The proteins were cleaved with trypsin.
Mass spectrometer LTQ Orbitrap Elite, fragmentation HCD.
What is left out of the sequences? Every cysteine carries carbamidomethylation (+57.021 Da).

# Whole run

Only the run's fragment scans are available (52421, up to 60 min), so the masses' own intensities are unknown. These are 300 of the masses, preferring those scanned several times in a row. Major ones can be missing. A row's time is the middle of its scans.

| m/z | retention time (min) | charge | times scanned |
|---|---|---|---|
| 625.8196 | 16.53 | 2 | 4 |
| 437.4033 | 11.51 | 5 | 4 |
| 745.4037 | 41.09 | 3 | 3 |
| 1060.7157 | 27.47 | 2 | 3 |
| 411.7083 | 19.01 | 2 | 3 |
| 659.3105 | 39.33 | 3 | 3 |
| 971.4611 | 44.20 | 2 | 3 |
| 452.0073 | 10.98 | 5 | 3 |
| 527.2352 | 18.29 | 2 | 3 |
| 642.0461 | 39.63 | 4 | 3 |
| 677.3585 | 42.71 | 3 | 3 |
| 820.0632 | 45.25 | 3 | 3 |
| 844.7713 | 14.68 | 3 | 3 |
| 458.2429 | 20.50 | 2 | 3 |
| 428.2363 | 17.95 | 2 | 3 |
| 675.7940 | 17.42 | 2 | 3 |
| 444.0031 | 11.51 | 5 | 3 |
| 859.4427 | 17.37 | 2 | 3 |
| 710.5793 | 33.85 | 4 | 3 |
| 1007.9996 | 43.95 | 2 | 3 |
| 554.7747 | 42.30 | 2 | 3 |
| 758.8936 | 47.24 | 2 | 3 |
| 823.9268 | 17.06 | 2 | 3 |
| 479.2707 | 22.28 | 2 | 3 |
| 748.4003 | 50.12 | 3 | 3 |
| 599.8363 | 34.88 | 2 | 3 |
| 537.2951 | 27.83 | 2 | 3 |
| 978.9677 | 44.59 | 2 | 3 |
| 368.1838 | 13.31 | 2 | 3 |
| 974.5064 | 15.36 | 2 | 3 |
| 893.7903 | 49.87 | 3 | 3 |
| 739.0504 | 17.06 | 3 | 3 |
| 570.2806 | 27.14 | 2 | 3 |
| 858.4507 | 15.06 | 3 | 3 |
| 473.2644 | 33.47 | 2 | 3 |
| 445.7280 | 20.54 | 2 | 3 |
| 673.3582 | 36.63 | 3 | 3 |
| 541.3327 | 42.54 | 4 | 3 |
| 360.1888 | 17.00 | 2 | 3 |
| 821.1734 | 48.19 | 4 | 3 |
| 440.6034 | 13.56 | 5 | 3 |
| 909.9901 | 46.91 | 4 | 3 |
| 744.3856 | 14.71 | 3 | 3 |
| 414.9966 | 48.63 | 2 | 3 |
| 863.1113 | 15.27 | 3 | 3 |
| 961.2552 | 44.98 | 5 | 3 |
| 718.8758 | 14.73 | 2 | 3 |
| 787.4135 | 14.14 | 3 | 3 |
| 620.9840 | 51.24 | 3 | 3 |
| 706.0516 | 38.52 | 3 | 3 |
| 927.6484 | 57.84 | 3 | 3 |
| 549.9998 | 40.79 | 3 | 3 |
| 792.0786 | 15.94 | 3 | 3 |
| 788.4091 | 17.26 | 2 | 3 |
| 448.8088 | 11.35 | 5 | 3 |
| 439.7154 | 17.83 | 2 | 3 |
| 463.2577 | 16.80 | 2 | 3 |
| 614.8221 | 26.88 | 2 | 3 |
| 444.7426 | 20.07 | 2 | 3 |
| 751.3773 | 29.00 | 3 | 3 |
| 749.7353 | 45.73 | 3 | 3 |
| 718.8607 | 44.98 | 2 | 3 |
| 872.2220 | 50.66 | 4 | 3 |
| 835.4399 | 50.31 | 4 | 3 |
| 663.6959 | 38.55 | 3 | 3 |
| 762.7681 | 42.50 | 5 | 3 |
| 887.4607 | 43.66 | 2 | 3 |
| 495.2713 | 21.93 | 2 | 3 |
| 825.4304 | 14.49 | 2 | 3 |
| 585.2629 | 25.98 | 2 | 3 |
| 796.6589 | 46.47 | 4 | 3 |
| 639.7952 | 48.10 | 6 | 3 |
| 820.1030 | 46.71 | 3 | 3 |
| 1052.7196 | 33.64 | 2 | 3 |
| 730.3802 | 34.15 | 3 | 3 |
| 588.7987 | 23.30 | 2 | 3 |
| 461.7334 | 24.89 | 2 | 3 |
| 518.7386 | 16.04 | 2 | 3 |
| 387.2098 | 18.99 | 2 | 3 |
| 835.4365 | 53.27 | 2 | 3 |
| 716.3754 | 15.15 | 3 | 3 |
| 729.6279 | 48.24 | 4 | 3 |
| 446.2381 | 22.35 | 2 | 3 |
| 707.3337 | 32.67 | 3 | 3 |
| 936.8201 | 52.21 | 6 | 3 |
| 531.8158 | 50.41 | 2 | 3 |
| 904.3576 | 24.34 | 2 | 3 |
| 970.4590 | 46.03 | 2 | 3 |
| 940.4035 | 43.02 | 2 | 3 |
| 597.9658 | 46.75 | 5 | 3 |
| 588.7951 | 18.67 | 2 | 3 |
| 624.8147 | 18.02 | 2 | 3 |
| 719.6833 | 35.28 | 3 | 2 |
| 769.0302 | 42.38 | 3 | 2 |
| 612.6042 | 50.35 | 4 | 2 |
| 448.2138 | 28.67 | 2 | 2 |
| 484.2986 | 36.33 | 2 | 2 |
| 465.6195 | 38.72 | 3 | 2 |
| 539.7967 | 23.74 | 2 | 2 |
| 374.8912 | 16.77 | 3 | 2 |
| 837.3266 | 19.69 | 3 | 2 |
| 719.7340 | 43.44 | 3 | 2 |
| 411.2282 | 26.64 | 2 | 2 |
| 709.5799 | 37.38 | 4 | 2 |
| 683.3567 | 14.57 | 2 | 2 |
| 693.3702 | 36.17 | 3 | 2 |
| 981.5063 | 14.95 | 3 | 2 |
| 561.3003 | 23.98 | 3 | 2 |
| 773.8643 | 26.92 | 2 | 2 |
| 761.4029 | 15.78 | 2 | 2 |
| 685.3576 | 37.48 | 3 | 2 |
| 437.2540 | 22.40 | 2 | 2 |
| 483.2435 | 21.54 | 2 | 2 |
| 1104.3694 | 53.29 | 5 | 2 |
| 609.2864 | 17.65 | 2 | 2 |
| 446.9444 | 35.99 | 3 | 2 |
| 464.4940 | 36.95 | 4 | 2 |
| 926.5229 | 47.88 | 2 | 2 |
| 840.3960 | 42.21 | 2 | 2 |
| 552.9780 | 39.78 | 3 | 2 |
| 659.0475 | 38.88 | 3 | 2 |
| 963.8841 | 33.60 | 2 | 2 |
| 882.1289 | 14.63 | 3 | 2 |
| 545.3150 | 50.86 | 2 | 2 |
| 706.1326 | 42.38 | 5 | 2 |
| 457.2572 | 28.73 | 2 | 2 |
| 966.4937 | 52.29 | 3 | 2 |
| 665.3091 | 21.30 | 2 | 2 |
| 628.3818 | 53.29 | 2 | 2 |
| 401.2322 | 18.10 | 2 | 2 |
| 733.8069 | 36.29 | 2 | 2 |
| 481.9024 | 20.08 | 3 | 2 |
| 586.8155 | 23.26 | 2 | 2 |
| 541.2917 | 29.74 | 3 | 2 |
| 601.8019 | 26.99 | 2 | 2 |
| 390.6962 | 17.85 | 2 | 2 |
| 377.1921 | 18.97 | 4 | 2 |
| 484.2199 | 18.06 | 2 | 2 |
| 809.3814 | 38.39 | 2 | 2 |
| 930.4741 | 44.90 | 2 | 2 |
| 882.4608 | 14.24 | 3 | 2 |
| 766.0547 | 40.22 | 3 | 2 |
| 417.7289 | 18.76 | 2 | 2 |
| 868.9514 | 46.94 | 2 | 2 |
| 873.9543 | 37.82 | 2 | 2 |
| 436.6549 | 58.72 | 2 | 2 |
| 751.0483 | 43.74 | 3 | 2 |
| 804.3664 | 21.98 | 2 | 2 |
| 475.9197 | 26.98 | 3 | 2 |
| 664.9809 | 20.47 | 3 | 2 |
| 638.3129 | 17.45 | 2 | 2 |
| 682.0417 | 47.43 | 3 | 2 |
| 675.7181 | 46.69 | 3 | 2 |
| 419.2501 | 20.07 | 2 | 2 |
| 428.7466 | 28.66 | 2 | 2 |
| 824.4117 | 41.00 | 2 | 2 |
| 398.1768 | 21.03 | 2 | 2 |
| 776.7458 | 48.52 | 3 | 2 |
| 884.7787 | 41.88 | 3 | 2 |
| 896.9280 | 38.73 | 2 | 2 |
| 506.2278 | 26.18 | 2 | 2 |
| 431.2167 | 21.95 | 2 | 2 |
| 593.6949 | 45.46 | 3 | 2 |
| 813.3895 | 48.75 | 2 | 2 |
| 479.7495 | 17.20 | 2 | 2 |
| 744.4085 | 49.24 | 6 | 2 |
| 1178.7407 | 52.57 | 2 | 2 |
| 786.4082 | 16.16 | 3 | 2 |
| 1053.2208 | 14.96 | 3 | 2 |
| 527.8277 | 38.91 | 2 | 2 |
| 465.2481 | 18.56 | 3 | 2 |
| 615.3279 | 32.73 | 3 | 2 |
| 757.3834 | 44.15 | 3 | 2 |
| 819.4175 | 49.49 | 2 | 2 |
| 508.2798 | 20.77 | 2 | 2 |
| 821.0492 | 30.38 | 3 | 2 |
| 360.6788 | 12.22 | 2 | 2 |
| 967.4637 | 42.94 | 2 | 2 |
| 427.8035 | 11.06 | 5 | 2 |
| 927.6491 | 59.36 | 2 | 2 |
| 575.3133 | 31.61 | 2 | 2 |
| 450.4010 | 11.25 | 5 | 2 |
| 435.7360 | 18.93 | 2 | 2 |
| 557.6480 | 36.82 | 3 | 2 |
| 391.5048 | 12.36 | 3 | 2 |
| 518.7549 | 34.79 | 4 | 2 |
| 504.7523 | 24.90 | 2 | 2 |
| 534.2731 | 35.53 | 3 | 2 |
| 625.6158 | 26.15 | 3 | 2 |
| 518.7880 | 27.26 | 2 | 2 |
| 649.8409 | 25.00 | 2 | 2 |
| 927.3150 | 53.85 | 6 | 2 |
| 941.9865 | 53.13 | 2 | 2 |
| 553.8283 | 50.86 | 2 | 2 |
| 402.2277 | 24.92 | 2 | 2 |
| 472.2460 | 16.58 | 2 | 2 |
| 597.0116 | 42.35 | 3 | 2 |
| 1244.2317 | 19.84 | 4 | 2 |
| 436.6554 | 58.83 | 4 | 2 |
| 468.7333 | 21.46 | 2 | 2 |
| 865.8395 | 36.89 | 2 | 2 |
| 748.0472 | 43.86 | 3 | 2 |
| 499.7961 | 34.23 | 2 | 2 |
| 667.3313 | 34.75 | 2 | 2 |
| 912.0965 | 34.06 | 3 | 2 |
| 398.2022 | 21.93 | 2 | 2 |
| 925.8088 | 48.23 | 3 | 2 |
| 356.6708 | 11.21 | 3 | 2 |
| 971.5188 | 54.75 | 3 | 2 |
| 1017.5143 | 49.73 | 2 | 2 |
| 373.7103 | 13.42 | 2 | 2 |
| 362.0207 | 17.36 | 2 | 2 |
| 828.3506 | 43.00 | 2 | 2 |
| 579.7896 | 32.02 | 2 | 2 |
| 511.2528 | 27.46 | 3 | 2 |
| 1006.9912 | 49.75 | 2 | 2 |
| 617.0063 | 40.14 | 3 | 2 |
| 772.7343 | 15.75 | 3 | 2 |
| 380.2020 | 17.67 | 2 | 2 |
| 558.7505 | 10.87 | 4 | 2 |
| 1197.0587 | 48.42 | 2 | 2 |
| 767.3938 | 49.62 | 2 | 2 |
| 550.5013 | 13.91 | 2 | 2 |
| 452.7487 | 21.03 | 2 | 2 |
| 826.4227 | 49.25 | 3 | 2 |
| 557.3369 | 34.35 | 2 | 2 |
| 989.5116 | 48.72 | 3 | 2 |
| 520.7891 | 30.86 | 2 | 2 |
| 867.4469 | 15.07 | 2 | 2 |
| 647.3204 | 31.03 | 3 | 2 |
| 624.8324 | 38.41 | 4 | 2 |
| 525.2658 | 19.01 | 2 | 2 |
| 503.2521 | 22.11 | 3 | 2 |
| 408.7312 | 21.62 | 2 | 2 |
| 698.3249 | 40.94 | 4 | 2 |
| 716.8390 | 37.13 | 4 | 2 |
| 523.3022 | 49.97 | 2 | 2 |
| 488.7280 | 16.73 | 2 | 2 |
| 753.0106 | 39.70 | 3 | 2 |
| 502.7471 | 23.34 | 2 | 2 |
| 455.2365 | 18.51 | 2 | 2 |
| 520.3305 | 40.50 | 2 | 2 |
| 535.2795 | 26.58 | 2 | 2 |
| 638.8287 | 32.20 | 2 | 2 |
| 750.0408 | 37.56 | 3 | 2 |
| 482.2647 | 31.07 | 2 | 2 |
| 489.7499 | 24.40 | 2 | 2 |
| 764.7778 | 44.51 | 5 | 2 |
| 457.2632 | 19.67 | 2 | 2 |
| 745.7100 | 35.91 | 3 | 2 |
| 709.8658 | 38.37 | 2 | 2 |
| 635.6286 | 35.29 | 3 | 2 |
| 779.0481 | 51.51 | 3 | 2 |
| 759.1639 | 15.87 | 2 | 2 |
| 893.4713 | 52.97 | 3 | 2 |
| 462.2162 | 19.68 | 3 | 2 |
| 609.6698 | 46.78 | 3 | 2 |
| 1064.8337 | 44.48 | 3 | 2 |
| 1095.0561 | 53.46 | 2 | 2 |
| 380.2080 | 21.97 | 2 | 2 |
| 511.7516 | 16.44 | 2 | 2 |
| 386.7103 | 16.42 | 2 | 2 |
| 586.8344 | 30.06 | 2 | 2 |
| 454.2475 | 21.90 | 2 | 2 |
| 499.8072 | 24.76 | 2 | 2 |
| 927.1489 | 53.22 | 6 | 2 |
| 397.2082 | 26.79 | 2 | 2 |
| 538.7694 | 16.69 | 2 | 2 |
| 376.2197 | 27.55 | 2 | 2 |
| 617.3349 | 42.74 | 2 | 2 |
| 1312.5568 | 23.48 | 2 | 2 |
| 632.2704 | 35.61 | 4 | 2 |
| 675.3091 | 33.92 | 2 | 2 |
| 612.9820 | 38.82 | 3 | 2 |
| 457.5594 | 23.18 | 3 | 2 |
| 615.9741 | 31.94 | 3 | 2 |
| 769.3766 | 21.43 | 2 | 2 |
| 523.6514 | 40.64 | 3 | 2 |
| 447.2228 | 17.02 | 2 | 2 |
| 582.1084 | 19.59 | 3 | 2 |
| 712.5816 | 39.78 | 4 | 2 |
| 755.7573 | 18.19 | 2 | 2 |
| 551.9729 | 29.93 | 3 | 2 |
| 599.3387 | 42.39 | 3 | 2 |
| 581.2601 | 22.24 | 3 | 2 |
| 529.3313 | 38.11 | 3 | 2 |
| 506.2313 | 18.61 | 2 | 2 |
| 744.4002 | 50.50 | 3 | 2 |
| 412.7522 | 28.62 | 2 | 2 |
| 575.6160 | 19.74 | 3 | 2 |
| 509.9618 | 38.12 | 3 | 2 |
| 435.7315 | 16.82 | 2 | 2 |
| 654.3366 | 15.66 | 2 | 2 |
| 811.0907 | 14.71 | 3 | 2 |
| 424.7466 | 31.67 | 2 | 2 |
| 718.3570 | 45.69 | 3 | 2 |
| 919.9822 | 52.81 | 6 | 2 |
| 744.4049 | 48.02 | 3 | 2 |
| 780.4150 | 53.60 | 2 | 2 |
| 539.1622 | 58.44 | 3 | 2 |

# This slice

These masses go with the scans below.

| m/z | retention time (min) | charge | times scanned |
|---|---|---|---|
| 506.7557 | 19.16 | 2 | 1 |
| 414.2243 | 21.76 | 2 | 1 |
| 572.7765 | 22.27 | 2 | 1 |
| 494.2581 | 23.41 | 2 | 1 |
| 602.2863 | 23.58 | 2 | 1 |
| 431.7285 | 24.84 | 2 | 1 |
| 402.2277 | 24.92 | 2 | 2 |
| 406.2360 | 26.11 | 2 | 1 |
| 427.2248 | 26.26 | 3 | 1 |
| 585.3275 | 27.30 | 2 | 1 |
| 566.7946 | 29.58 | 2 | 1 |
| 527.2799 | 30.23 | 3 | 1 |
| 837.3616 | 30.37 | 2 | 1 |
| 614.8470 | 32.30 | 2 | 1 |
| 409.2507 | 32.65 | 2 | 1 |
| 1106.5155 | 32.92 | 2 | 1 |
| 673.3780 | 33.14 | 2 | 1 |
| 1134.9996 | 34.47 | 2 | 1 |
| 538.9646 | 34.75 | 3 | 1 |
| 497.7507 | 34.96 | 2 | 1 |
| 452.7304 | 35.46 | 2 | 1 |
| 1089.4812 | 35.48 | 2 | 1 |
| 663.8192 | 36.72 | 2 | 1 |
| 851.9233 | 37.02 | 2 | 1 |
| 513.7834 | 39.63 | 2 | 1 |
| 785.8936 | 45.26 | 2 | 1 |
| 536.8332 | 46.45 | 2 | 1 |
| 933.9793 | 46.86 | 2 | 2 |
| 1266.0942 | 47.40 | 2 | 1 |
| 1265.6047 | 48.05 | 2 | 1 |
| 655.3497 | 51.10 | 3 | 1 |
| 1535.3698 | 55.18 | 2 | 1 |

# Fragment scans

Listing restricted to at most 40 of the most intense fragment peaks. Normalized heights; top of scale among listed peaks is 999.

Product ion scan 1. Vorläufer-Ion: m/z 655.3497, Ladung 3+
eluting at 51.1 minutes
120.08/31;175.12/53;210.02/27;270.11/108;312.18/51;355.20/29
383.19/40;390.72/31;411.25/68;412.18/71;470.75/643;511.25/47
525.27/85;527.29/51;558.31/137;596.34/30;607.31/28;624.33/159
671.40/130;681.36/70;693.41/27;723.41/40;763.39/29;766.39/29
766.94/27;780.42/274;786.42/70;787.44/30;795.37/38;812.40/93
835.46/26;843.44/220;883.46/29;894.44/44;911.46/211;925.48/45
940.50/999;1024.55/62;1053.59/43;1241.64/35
Candidate: VPANEIVGMLPGDLFVHR
Reliability: 98%
What each peak is: 120.08 is immonium F; 175.12 is y1+; 270.11 is internal PGD; 312.18 is y2+; 383.19 is internal LPGD; 411.25 is y3+; 412.18 is internal PANE; 470.75 is y8++; 511.25 is b5+; 525.27 is internal PANEI; 527.29 is y9++; 558.31 is y4+; 596.34 is a6+; 607.31 is b6-NH3+; 624.33 is b6+; 671.40 is y5+; 723.41 is b7+; 763.39 is b8-NH3+; 780.42 is b8+; 786.42 is y6+; 843.44 is y7+; 883.46 is a9+; 894.44 is b9-NH3+; 911.46 is b9+; 940.50 is y8+; 1024.55 is b10+; 1053.59 is y9+; 1241.64 is y11+

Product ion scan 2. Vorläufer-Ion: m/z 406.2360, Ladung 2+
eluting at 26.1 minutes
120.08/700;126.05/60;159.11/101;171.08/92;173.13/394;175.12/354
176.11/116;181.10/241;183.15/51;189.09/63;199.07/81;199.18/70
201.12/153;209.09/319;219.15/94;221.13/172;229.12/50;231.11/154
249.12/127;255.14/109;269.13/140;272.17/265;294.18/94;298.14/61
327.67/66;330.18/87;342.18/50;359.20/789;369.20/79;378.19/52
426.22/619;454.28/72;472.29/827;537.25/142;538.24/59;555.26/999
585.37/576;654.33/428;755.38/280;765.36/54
Candidate: EPILSPR
Reliability: 99%
What each peak is: 175.12 is y1+; 209.09 is b2-H2O+; 255.14 is y2-NH3+; 272.17 is y2+; 342.18 is y3-NH3+; 359.20 is y3+; 454.28 is y4-H2O+; 472.29 is y4+; 585.37 is y5+

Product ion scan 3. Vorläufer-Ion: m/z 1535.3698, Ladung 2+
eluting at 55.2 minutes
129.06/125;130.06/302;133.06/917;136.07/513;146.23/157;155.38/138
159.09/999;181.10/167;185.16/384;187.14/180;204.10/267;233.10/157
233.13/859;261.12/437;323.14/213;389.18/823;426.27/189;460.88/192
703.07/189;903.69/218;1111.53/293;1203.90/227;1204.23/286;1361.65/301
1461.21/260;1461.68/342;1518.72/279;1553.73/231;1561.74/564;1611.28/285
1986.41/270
Candidate: no reliable match

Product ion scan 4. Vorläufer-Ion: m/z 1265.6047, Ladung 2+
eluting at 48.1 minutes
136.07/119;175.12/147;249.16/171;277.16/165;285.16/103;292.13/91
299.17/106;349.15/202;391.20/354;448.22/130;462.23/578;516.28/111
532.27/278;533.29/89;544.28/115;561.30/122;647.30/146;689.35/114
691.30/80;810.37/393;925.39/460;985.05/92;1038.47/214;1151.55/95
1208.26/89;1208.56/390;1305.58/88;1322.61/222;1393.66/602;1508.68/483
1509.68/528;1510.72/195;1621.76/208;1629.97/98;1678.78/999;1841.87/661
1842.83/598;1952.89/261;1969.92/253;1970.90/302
Candidate: LYNAVQYGIDANGLIDYDEVER
Reliability: 99%
What each peak is: 136.07 is immonium Y; 175.12 is y1+; 249.16 is a2+; 277.16 is b2+; 285.16 is internal NAV; 292.13 is internal QY; 299.17 is internal AVQ; 349.15 is internal YNA; 391.20 is b3+; 448.22 is internal YNAV; 462.23 is b4+; 532.27 is y4+; 544.28 is b5-NH3+; 561.30 is b5+; 647.30 is y5+; 689.35 is b6+; 810.37 is y6+; 925.39 is y7+; 1038.47 is y8+; 1151.55 is y9+; 1208.56 is y10+; 1305.58 is y11-NH3+; 1322.61 is y11+; 1393.66 is y12+; 1508.68 is y13+; 1509.68 is y13+ iso1; 1621.76 is y14+; 1678.78 is y15+; 1841.87 is y16+; 1952.89 is y17-NH3+; 1969.92 is y17+

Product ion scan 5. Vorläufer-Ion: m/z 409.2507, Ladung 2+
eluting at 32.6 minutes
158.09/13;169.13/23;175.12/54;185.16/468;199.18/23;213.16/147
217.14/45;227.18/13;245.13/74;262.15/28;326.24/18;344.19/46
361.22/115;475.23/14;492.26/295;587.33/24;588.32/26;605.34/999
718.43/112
Candidate: unknown

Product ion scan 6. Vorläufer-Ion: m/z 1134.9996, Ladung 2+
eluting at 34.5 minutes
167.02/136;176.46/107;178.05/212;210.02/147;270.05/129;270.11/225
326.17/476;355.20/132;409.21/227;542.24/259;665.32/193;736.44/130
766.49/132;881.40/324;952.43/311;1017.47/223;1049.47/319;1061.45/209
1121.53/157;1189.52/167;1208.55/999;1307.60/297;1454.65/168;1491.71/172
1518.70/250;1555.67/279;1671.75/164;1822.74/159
Candidate: GDPLDTDTM(ox)VGAQASEQQFDK
Reliability: 90%
What each peak is: 270.11 is b3+; 326.17 is internal DPL; 409.21 is y3+; 542.24 is internal PLDTD; 665.32 is y5+; 881.40 is y7+; 952.43 is y8+; 1061.45 is b10+; 1189.52 is b12+; 1208.55 is y11+; 1307.60 is y12+; 1454.65 is y13+; 1491.71 is y14-CH4SO+

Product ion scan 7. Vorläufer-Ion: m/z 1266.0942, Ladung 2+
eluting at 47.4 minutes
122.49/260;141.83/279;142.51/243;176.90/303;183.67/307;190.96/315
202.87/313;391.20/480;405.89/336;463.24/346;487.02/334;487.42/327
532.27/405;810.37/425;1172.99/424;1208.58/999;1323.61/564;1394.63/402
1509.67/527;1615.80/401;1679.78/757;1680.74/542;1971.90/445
Against scan 4, this peptide measures about 0.98 Da heavier. Recurring here: scan 4's b3+, y4+ and y6+. Moved by the same mass: scan 4's y12+ to 1394.63, y13+ to 1509.67, y15+ to 1679.78.
Candidate: LYNAVQYGIDAN(deam)GLIDYDEVER
Reliability: 90%
What each peak is: 391.20 is b3+; 532.27 is y4+; 810.37 is y6+; 1208.58 is b11+; 1323.61 is b12+; 1394.63 is y12+; 1509.67 is y13+; 1679.78 is y15+

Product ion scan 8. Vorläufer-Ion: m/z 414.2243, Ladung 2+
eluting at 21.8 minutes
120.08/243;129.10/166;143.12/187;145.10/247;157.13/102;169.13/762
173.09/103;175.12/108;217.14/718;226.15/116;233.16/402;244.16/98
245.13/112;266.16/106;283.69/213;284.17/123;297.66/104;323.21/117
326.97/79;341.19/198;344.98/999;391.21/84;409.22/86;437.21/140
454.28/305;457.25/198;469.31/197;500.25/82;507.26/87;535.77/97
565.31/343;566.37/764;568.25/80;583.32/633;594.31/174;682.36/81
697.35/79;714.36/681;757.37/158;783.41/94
Candidate: MLELGHK
Reliability: 95%
What each peak is: 129.10 is y1-H2O+; 217.14 is a2+; 245.13 is b2+; 266.16 is y2-H2O+; 284.17 is y2+; 341.19 is y3+; 437.21 is internal ELGH; 454.28 is y4+; 565.31 is y5-H2O+; 583.32 is y5+

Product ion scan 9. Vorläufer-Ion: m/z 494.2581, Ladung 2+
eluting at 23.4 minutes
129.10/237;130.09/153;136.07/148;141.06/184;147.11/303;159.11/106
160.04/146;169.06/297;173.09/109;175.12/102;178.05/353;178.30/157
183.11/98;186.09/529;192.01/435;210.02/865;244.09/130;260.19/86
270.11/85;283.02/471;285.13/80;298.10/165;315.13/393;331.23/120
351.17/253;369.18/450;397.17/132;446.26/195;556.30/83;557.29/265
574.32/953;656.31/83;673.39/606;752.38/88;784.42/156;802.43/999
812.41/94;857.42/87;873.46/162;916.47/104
Candidate: ANEVQDAIK
Reliability: 99%
What each peak is: 129.10 is y1-H2O+; 130.09 is y1-NH3+; 147.11 is y1+; 169.06 is b2-NH3+; 186.09 is b2+; 244.09 is internal NE; 260.19 is y2+; 298.10 is b3-NH3+; 315.13 is b3+; 331.23 is y3+; 397.17 is b4-NH3+; 446.26 is y4+; 556.30 is y5-H2O+; 557.29 is y5-NH3+; 574.32 is y5+; 673.39 is y6+; 784.42 is y7-H2O+; 802.43 is y7+; 916.47 is y8+

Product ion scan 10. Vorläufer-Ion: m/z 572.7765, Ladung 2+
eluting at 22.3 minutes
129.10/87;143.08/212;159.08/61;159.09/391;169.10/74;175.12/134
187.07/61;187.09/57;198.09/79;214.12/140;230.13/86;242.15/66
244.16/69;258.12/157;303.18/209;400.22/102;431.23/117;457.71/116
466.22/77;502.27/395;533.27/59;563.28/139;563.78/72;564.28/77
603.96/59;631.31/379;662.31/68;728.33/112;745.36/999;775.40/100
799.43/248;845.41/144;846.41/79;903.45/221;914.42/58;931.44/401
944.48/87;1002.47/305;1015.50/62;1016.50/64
Candidate: AAAWNEAQQR
Reliability: 99%
What each peak is: 143.08 is b2+; 159.09 is immonium W; 175.12 is y1+; 214.12 is b3+; 230.13 is internal AW-CO; 258.12 is internal AW; 303.18 is y2+; 431.23 is y3+; 457.71 is y7-NH3++; 466.22 is y7++; 502.27 is y4+; 631.31 is y5+; 728.33 is y6-NH3+; 745.36 is y6+; 931.44 is y7+; 1002.47 is y8+

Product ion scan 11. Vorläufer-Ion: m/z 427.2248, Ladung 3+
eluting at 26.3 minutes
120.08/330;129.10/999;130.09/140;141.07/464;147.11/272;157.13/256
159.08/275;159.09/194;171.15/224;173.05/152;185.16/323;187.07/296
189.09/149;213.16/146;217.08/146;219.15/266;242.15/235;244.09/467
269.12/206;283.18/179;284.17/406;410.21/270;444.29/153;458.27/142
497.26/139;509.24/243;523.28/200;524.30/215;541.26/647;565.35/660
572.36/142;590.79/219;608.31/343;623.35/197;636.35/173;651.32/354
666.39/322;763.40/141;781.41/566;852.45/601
Candidate: ADGALADTPALHK
Reliability: 99%
What each peak is: 129.10 is y1-H2O+; 130.09 is y1-NH3+; 147.11 is y1+; 159.08 is a2+; 187.07 is b2+; 242.15 is internal GAL; 244.09 is b3+; 283.18 is y5++; 284.17 is y2+; 565.35 is y5+; 666.39 is y6+; 763.40 is y7-H2O+; 781.41 is y7+; 852.45 is y8+

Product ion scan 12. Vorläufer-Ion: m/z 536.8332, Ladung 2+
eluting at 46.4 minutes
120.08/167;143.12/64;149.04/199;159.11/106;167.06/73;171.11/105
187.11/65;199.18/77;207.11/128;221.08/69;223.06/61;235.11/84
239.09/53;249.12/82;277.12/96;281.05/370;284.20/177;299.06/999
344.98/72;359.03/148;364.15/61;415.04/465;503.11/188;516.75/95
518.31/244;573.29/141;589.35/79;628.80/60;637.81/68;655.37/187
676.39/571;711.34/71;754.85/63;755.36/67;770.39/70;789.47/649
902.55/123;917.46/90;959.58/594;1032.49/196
Candidate: IGIISSLLEK
Reliability: 99%
What each peak is: 143.12 is a2+; 171.11 is b2+; 284.20 is b3+; 589.35 is y5+; 676.39 is y6+; 789.47 is y7+; 902.55 is y8+; 959.58 is y9+

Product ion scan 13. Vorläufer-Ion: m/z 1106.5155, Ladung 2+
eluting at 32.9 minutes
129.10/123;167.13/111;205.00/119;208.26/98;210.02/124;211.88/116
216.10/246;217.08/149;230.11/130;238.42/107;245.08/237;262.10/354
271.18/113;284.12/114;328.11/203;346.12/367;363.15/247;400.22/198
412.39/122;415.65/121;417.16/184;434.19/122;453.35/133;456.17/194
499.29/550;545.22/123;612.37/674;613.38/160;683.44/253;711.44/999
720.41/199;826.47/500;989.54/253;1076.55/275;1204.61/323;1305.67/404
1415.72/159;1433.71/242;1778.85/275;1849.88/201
Candidate: KAAEVLVDYSQTQSEEATNE
Reliability: 99%
What each peak is: 216.10 is internal SQ; 217.08 is internal SE; 245.08 is y2-NH3+; 262.10 is y2+; 271.18 is b3+; 346.12 is y3-NH3+; 363.15 is y3+; 400.22 is b4+; 417.16 is y4-NH3+; 434.19 is y4+; 499.29 is b5+; 545.22 is y5-H2O+; 612.37 is b6+; 683.44 is a7+; 711.44 is b7+; 826.47 is b8+; 989.54 is b9+; 1076.55 is b10+; 1204.61 is b11+; 1305.67 is b12+; 1415.72 is b13-H2O+; 1433.71 is b13+; 1778.85 is b16+; 1849.88 is b17+

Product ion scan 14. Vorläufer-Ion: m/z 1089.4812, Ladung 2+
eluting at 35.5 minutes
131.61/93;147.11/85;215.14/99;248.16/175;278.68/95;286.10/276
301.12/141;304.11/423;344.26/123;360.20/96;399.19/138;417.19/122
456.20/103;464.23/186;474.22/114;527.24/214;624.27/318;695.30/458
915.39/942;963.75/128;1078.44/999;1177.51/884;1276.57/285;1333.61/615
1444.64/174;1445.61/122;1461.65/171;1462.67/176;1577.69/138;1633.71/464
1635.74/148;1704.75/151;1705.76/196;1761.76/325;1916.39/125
Candidate: SDTLGAGDQGVVYGYACSETK
Reliability: 99%
What each peak is: 147.11 is y1+; 215.14 is internal TL; 248.16 is y2+; 286.10 is b3-H2O+; 304.11 is b3+; 399.19 is b4-H2O+; 417.19 is b4+; 456.20 is b5-H2O+; 464.23 is y4+; 474.22 is b5+; 527.24 is b6-H2O+; 624.27 is y5+; 695.30 is y6+; 915.39 is y8+; 1078.44 is y9+; 1177.51 is y10+; 1276.57 is y11+; 1333.61 is y12+; 1444.64 is y13-NH3+; 1461.65 is y13+; 1633.71 is y15+; 1704.75 is y16+; 1705.76 is y16+ iso1; 1761.76 is y17+

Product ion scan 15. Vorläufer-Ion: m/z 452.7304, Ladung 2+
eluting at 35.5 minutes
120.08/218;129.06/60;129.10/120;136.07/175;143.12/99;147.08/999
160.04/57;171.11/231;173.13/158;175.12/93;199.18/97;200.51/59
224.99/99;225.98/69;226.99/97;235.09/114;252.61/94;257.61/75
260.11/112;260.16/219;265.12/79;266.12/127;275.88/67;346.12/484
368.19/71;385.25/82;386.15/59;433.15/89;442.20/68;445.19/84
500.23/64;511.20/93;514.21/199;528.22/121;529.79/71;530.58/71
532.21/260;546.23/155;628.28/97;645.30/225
Candidate: VCGQSLLGA
Reliability: 99%
What each peak is: 129.06 is y2-H2O+; 147.08 is y2+; 260.11 is b2+; 260.16 is y3+; 346.12 is internal CGQ; 433.15 is internal CGQS; 445.19 is b4+; 514.21 is b5-H2O+; 532.21 is b5+; 628.28 is b6-NH3+; 645.30 is b6+

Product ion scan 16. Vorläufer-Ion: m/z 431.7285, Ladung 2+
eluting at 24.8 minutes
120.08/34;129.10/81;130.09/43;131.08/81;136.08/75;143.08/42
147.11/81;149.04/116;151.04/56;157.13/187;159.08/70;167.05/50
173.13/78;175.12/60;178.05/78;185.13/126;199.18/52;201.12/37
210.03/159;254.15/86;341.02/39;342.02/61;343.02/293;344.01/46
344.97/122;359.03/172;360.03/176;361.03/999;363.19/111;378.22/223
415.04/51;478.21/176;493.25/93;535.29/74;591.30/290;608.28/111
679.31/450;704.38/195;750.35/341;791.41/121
Candidate: ASLLDSEK
Reliability: 99%
What each peak is: 129.10 is y1-H2O+; 130.09 is y1-NH3+; 131.08 is a2+; 147.11 is y1+; 159.08 is b2+; 254.15 is b3-H2O+; 363.19 is y3+; 478.21 is y4+; 591.30 is y5+; 704.38 is y6+; 791.41 is y7+

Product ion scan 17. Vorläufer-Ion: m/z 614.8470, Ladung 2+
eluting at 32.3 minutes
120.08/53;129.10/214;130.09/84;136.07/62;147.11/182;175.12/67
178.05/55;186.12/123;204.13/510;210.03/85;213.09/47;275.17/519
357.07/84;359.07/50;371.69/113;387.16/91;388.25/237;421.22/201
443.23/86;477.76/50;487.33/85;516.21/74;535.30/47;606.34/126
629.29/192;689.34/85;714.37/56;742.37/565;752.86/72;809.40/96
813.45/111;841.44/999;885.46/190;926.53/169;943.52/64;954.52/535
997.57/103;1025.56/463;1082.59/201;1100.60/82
Candidate: RDDEIIVIAGK
Reliability: 99%
What each peak is: 129.10 is y1-H2O+; 130.09 is y1-NH3+; 147.11 is y1+; 186.12 is y2-H2O+; 204.13 is y2+; 275.17 is y3+; 371.69 is b6++; 387.16 is b3+; 388.25 is y4+; 421.22 is b7++; 477.76 is b8++; 487.33 is y5+; 516.21 is b4+; 606.34 is precursor-NH3++; 629.29 is b5+; 714.37 is a6+; 742.37 is b6+; 813.45 is a7+; 841.44 is b7+; 926.53 is a8+; 954.52 is b8+; 997.57 is a9+; 1025.56 is b9+; 1082.59 is b10+

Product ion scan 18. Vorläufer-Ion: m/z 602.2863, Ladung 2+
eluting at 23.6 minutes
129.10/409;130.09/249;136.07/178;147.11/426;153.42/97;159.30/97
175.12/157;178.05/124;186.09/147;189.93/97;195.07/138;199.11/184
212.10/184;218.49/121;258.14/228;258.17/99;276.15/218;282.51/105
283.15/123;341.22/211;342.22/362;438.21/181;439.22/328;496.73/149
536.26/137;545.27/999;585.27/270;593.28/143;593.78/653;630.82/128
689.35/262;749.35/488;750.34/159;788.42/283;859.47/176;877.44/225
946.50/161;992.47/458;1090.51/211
Candidate: NPDKFYYEK
Reliability: 99%
What each peak is: 129.10 is y1-H2O+; 130.09 is y1-NH3+; 136.07 is immonium Y; 147.11 is y1+; 195.07 is b2-NH3+; 212.10 is b2+; 258.14 is y2-H2O+; 276.15 is y2+; 439.22 is y3+; 496.73 is y7++; 536.26 is y8-H2O++; 545.27 is y8++; 585.27 is b5-NH3+; 593.28 is precursor-H2O++; 593.78 is precursor-NH3++; 749.35 is y5+; 877.44 is y6+; 992.47 is y7+

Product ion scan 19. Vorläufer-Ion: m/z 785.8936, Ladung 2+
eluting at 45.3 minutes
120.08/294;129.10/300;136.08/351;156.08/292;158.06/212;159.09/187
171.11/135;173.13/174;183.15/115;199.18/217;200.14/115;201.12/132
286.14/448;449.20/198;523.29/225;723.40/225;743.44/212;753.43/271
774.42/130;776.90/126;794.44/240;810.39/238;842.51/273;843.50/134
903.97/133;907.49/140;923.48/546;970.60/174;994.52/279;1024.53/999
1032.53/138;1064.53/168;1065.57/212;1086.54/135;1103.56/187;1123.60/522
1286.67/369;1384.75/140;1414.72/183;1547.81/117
Candidate: FDAELALSVAQYDK isolated at M+1
Reliability: 60%
Alternatives: other [40%]
What each peak is: 120.08 is immonium F; 129.10 is y1-H2O+; 136.08 is immonium Y; 810.39 is y7+; 923.48 is y8+; 994.52 is y9+

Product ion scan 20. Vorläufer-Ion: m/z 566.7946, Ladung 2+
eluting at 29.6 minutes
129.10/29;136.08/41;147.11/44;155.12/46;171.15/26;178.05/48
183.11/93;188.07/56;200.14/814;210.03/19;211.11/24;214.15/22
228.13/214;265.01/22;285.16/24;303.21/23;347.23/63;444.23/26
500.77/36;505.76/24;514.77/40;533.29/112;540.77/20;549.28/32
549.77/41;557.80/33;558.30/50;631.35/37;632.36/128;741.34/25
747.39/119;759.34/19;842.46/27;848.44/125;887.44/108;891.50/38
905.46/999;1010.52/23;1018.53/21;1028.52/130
Candidate: NLGTDVGESIK
Reliability: 99%
What each peak is: 129.10 is y1-H2O+; 147.11 is y1+; 200.14 is a2+; 211.11 is b2-NH3+; 228.13 is b2+; 285.16 is b3+; 347.23 is y3+; 444.23 is y9-H2O++; 500.77 is y10-H2O++; 533.29 is y5+; 632.36 is y6+; 747.39 is y7+; 848.44 is y8+; 887.44 is y9-H2O+; 905.46 is y9+

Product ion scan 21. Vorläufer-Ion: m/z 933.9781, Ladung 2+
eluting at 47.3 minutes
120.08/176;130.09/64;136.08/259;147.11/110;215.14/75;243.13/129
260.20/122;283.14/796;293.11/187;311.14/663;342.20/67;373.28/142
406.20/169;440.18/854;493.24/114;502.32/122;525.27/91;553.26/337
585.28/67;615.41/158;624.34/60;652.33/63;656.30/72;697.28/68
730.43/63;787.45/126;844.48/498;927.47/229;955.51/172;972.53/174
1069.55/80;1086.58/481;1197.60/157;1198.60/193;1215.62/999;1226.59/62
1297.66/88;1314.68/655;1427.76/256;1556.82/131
Candidate: FYELVENQGGDLELLK
Reliability: 99%
What each peak is: 120.08 is immonium F; 130.09 is y1-NH3+; 136.08 is immonium Y; 147.11 is y1+; 215.14 is internal EL-CO; 243.13 is internal EL; 260.20 is y2+; 283.14 is a2+; 293.11 is internal YE; 311.14 is b2+; 342.20 is internal ELV; 373.28 is y3+; 406.20 is internal YEL; 440.18 is b3+; 502.32 is y4+; 525.27 is a4+; 553.26 is b4+; 615.41 is y5+; 624.34 is a5+; 652.33 is b5+; 730.43 is y6+; 787.45 is y7+; 844.48 is y8+; 955.51 is y9-NH3+; 972.53 is y9+; 1069.55 is y10-NH3+; 1086.58 is y10+; 1197.60 is y11-H2O+; 1198.60 is y11-NH3+; 1215.62 is y11+; 1297.66 is y12-NH3+; 1314.68 is y12+; 1427.76 is y13+; 1556.82 is y14+

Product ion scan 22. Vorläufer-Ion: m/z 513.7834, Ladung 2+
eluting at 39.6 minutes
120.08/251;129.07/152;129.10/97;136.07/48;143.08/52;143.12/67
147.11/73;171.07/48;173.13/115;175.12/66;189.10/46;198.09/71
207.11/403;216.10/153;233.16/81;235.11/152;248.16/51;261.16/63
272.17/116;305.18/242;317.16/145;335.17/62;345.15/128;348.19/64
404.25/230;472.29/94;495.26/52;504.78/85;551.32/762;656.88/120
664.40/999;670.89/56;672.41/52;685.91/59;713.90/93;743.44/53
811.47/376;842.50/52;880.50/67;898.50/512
Candidate: GASFIFVGTK
Reliability: 99%
What each peak is: 120.08 is immonium F; 129.07 is b2+; 129.10 is y1-H2O+; 147.11 is y1+; 198.09 is b3-H2O+; 207.11 is internal SF-CO; 216.10 is b3+; 233.16 is internal FI-CO; 235.11 is internal SF; 248.16 is y2+; 261.16 is internal FI; 305.18 is y3+; 345.15 is b4-H2O+; 348.19 is internal SFI; 404.25 is y4+; 495.26 is internal SFIF; 504.78 is precursor-H2O++; 551.32 is y5+; 664.40 is y6+; 811.47 is y7+; 880.50 is y8-H2O+; 898.50 is y8+

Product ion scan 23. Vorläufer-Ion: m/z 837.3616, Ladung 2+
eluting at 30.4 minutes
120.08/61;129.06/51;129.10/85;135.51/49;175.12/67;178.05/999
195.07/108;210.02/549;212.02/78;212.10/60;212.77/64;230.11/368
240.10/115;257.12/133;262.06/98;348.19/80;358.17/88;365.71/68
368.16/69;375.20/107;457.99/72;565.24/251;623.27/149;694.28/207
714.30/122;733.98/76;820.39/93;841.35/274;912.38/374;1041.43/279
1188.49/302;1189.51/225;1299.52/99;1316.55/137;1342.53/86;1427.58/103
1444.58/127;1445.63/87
Candidate: TQQQFEAFEGCSNK
Reliability: 99%
What each peak is: 120.08 is immonium F; 129.10 is y1-H2O+; 212.10 is b2-H2O+; 230.11 is b2+; 257.12 is internal QQ; 348.19 is y3+; 358.17 is b3+; 565.24 is y5+; 694.28 is y6+; 714.30 is y12-NH3++; 841.35 is y7+; 912.38 is y8+; 1041.43 is y9+; 1188.49 is y10+; 1299.52 is y11-NH3+; 1316.55 is y11+; 1427.58 is y12-NH3+

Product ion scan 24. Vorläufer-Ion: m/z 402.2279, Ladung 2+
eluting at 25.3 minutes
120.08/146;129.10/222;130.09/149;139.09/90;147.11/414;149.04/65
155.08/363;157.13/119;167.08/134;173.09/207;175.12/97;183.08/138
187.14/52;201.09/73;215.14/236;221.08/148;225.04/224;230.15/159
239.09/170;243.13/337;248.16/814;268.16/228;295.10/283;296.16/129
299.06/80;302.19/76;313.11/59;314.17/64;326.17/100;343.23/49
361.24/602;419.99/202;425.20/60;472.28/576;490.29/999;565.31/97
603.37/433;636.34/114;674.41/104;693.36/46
Candidate: EAIELTK
Reliability: 99%
What each peak is: 129.10 is y1-H2O+; 130.09 is y1-NH3+; 147.11 is y1+; 173.09 is a2+; 183.08 is b2-H2O+; 187.14 is internal LT-CO; 201.09 is b2+; 215.14 is internal LT; 230.15 is y2-H2O+; 243.13 is internal IE; 248.16 is y2+; 296.16 is b3-H2O+; 302.19 is y5++; 314.17 is b3+; 343.23 is y3-H2O+; 361.24 is y3+; 425.20 is b4-H2O+; 472.28 is y4-H2O+; 490.29 is y4+; 603.37 is y5+; 674.41 is y6+

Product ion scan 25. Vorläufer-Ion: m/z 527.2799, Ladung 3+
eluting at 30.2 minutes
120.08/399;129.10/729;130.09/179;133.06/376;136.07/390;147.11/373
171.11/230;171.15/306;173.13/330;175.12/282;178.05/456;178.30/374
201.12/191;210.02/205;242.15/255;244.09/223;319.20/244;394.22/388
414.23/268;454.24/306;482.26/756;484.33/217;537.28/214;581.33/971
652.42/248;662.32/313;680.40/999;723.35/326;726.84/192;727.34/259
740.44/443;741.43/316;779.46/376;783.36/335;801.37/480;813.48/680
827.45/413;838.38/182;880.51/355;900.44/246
Candidate: DQDNKVTVVVYTAK
Reliability: 99%
What each peak is: 129.10 is y1-H2O+; 130.09 is y1-NH3+; 136.07 is immonium Y; 147.11 is y1+; 201.12 is y2-NH3+; 244.09 is b2+; 319.20 is y3+; 482.26 is y4+; 581.33 is y5+; 680.40 is y6+; 779.46 is y7+; 783.36 is b7-H2O+; 801.37 is b7+; 880.51 is y8+; 900.44 is b8+

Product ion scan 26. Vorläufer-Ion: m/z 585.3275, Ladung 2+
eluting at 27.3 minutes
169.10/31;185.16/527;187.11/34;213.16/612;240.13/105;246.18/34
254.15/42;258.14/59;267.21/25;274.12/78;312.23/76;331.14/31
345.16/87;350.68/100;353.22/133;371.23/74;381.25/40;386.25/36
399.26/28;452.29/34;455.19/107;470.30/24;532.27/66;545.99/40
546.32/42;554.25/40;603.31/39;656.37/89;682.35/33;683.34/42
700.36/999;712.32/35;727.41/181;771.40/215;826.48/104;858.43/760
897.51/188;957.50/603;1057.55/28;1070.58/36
Candidate: VLVSAPAGNDVK
Reliability: 99%
What each peak is: 169.10 is internal AP; 185.16 is a2+; 187.11 is internal VS; 213.16 is b2+; 240.13 is internal APA; 246.18 is y2+; 258.14 is internal VSA; 312.23 is b3+; 350.68 is y7++; 371.23 is internal LVSA; 381.25 is b4-H2O+; 399.26 is b4+; 452.29 is b5-H2O+; 455.19 is internal PAGND; 532.27 is y5+; 554.25 is internal PAGNDV; 603.31 is y6+; 682.35 is y7-H2O+; 683.34 is y7-NH3+; 700.36 is y7+; 771.40 is y8+; 858.43 is y9+; 957.50 is y10+; 1070.58 is y11+

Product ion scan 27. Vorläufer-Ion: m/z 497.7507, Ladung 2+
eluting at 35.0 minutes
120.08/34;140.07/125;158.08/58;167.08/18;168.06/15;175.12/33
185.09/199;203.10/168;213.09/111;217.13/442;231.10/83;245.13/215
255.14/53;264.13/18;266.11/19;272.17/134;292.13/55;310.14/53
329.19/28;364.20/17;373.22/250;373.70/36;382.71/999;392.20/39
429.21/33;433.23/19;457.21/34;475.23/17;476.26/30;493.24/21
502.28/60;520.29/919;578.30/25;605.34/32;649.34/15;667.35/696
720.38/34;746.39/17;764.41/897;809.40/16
Candidate: ETPFFTPR
Reliability: 99%
What each peak is: 120.08 is immonium F; 175.12 is y1+; 203.10 is a2+; 213.09 is b2-H2O+; 217.13 is internal PF-CO; 231.10 is b2+; 245.13 is internal PF; 255.14 is y2-NH3+; 272.17 is y2+; 310.14 is b3-H2O+; 373.22 is y3+; 373.70 is y6-H2O++; 382.71 is y6++; 392.20 is internal PFF; 433.23 is y7++; 457.21 is b4-H2O+; 493.24 is internal TPFF; 502.28 is y4-H2O+; 520.29 is y4+; 649.34 is y5-H2O+; 667.35 is y5+; 746.39 is y6-H2O+; 764.41 is y6+

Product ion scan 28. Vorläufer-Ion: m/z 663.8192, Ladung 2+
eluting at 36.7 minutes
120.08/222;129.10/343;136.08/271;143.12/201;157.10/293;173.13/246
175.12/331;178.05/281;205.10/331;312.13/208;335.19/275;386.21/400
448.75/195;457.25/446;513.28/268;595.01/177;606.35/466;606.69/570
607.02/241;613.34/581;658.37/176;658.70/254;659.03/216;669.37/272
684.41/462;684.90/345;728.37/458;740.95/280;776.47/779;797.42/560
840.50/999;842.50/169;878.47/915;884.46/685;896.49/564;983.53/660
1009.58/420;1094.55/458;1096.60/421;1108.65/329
Candidate: TMDTPFASTISR
Reliability: 70%
Alternatives: other [30%]
What each peak is: 120.08 is immonium F; 175.12 is y1+; 205.10 is a2+; 878.47 is y8+; 1094.55 is y10+

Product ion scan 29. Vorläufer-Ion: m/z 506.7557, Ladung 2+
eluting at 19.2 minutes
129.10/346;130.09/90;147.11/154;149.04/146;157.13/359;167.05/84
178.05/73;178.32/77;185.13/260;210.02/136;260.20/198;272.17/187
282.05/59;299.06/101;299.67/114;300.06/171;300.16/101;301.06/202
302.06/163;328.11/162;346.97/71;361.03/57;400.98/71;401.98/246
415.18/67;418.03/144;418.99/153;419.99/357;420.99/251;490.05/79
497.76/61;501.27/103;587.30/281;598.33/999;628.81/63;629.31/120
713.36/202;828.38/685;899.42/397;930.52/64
Candidate: LADDPTQPR
Reliability: 99%
What each peak is: 157.13 is a2+; 185.13 is b2+; 272.17 is y2+; 299.67 is y5++; 300.16 is b3+; 328.11 is internal DDP; 415.18 is b4+; 501.27 is y4+; 598.33 is y5+; 713.36 is y6+; 828.38 is y7+; 899.42 is y8+

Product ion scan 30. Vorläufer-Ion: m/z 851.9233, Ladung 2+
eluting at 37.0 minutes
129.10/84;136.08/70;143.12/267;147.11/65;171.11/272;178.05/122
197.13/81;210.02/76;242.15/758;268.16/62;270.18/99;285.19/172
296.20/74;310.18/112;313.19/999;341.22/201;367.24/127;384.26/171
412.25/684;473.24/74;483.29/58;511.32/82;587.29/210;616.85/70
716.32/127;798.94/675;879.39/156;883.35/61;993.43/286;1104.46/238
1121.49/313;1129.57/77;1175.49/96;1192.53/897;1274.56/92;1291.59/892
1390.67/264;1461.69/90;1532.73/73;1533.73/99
Candidate: AVAAVVAQNYENYYK
Reliability: 99%
What each peak is: 129.10 is y1-H2O+; 136.08 is immonium Y; 143.12 is a2+; 147.11 is y1+; 171.11 is b2+; 242.15 is b3+; 270.18 is internal AVV; 285.19 is a4+; 310.18 is y2+; 313.19 is b4+; 341.22 is internal VAAV; 412.25 is b5+; 473.24 is y3+; 511.32 is b6+; 587.29 is y4+; 716.32 is y5+; 879.39 is y6+; 993.43 is y7+; 1104.46 is y8-NH3+; 1121.49 is y8+; 1175.49 is y9-NH3+; 1192.53 is y9+; 1274.56 is y10-NH3+; 1291.59 is y10+; 1390.67 is y11+; 1461.69 is y12+; 1532.73 is y13+; 1533.73 is y13+ iso1

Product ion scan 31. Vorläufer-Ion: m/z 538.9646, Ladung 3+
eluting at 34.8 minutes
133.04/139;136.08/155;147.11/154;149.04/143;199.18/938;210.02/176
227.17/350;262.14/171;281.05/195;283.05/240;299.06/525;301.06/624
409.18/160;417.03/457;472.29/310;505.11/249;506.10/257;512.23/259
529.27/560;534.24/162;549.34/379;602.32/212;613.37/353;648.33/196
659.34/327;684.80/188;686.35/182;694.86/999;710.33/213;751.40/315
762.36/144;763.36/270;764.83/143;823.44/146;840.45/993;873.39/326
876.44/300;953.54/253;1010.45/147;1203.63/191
Candidate: LLANSYVPRPEIDK
Reliability: 99%
What each peak is: 136.08 is immonium Y; 147.11 is y1+; 199.18 is a2+; 227.17 is b2+; 262.14 is y2+; 602.32 is y10++; 659.34 is y11++; 686.35 is y12-NH3++; 694.86 is y12++; 751.40 is y13++; 840.45 is b8-H2O+; 953.54 is y8+; 1203.63 is y10+

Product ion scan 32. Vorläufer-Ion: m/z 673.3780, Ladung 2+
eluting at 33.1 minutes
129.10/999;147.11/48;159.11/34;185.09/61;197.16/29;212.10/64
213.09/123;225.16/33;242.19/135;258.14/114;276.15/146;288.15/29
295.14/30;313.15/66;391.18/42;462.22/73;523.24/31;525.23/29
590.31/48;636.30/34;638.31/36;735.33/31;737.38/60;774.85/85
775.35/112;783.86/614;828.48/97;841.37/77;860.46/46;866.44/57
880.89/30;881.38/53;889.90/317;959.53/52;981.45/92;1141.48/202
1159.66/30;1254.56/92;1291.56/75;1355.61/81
Candidate: SVTVVATHGIFSK
Reliability: 90%
What each peak is: 129.10 is y1-H2O+; 147.11 is y1+; 159.11 is a2+; 288.15 is b3+; 860.46 is y8+; 959.53 is y9+; 1159.66 is y11+

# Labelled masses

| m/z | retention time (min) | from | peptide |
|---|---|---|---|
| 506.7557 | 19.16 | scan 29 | LADDPTQPR |
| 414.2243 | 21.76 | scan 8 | MLELGHK |
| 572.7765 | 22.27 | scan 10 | AAAWNEAQQR |
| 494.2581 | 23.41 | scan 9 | ANEVQDAIK |
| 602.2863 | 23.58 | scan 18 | NPDKFYYEK |
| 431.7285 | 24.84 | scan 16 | ASLLDSEK |
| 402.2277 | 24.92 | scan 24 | EAIELTK |
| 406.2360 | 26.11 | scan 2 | EPILSPR |
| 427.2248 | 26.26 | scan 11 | ADGALADTPALHK |
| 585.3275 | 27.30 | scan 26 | VLVSAPAGNDVK |
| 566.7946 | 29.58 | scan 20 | NLGTDVGESIK |
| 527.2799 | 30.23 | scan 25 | DQDNKVTVVVYTAK |
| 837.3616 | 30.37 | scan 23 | TQQQFEAFEGCSNK |
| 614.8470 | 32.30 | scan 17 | RDDEIIVIAGK |
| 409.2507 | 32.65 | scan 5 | unknown |
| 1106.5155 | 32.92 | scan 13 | KAAEVLVDYSQTQSEEATNE |
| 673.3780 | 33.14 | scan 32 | SVTVVATHGIFSK |
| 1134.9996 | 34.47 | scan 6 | GDPLDTDTM(ox)VGAQASEQQFDK |
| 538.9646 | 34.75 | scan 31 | LLANSYVPRPEIDK |
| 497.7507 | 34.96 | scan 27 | ETPFFTPR |
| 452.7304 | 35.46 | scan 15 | VCGQSLLGA |
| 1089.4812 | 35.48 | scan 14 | SDTLGAGDQGVVYGYACSETK |
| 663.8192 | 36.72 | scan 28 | TMDTPFASTISR (uncertain) |
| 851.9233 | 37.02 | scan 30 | AVAAVVAQNYENYYK |
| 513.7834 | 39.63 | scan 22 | GASFIFVGTK |
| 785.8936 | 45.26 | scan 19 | FDAELALSVAQYDK isolated at M+1 (uncertain) |
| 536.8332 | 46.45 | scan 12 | IGIISSLLEK |
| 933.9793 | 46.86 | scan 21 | FYELVENQGGDLELLK |
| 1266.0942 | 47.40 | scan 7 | LYNAVQYGIDAN(deam)GLIDYDEVER |
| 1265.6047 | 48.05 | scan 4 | LYNAVQYGIDANGLIDYDEVER |
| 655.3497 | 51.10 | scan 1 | VPANEIVGMLPGDLFVHR |
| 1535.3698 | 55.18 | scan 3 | unknown |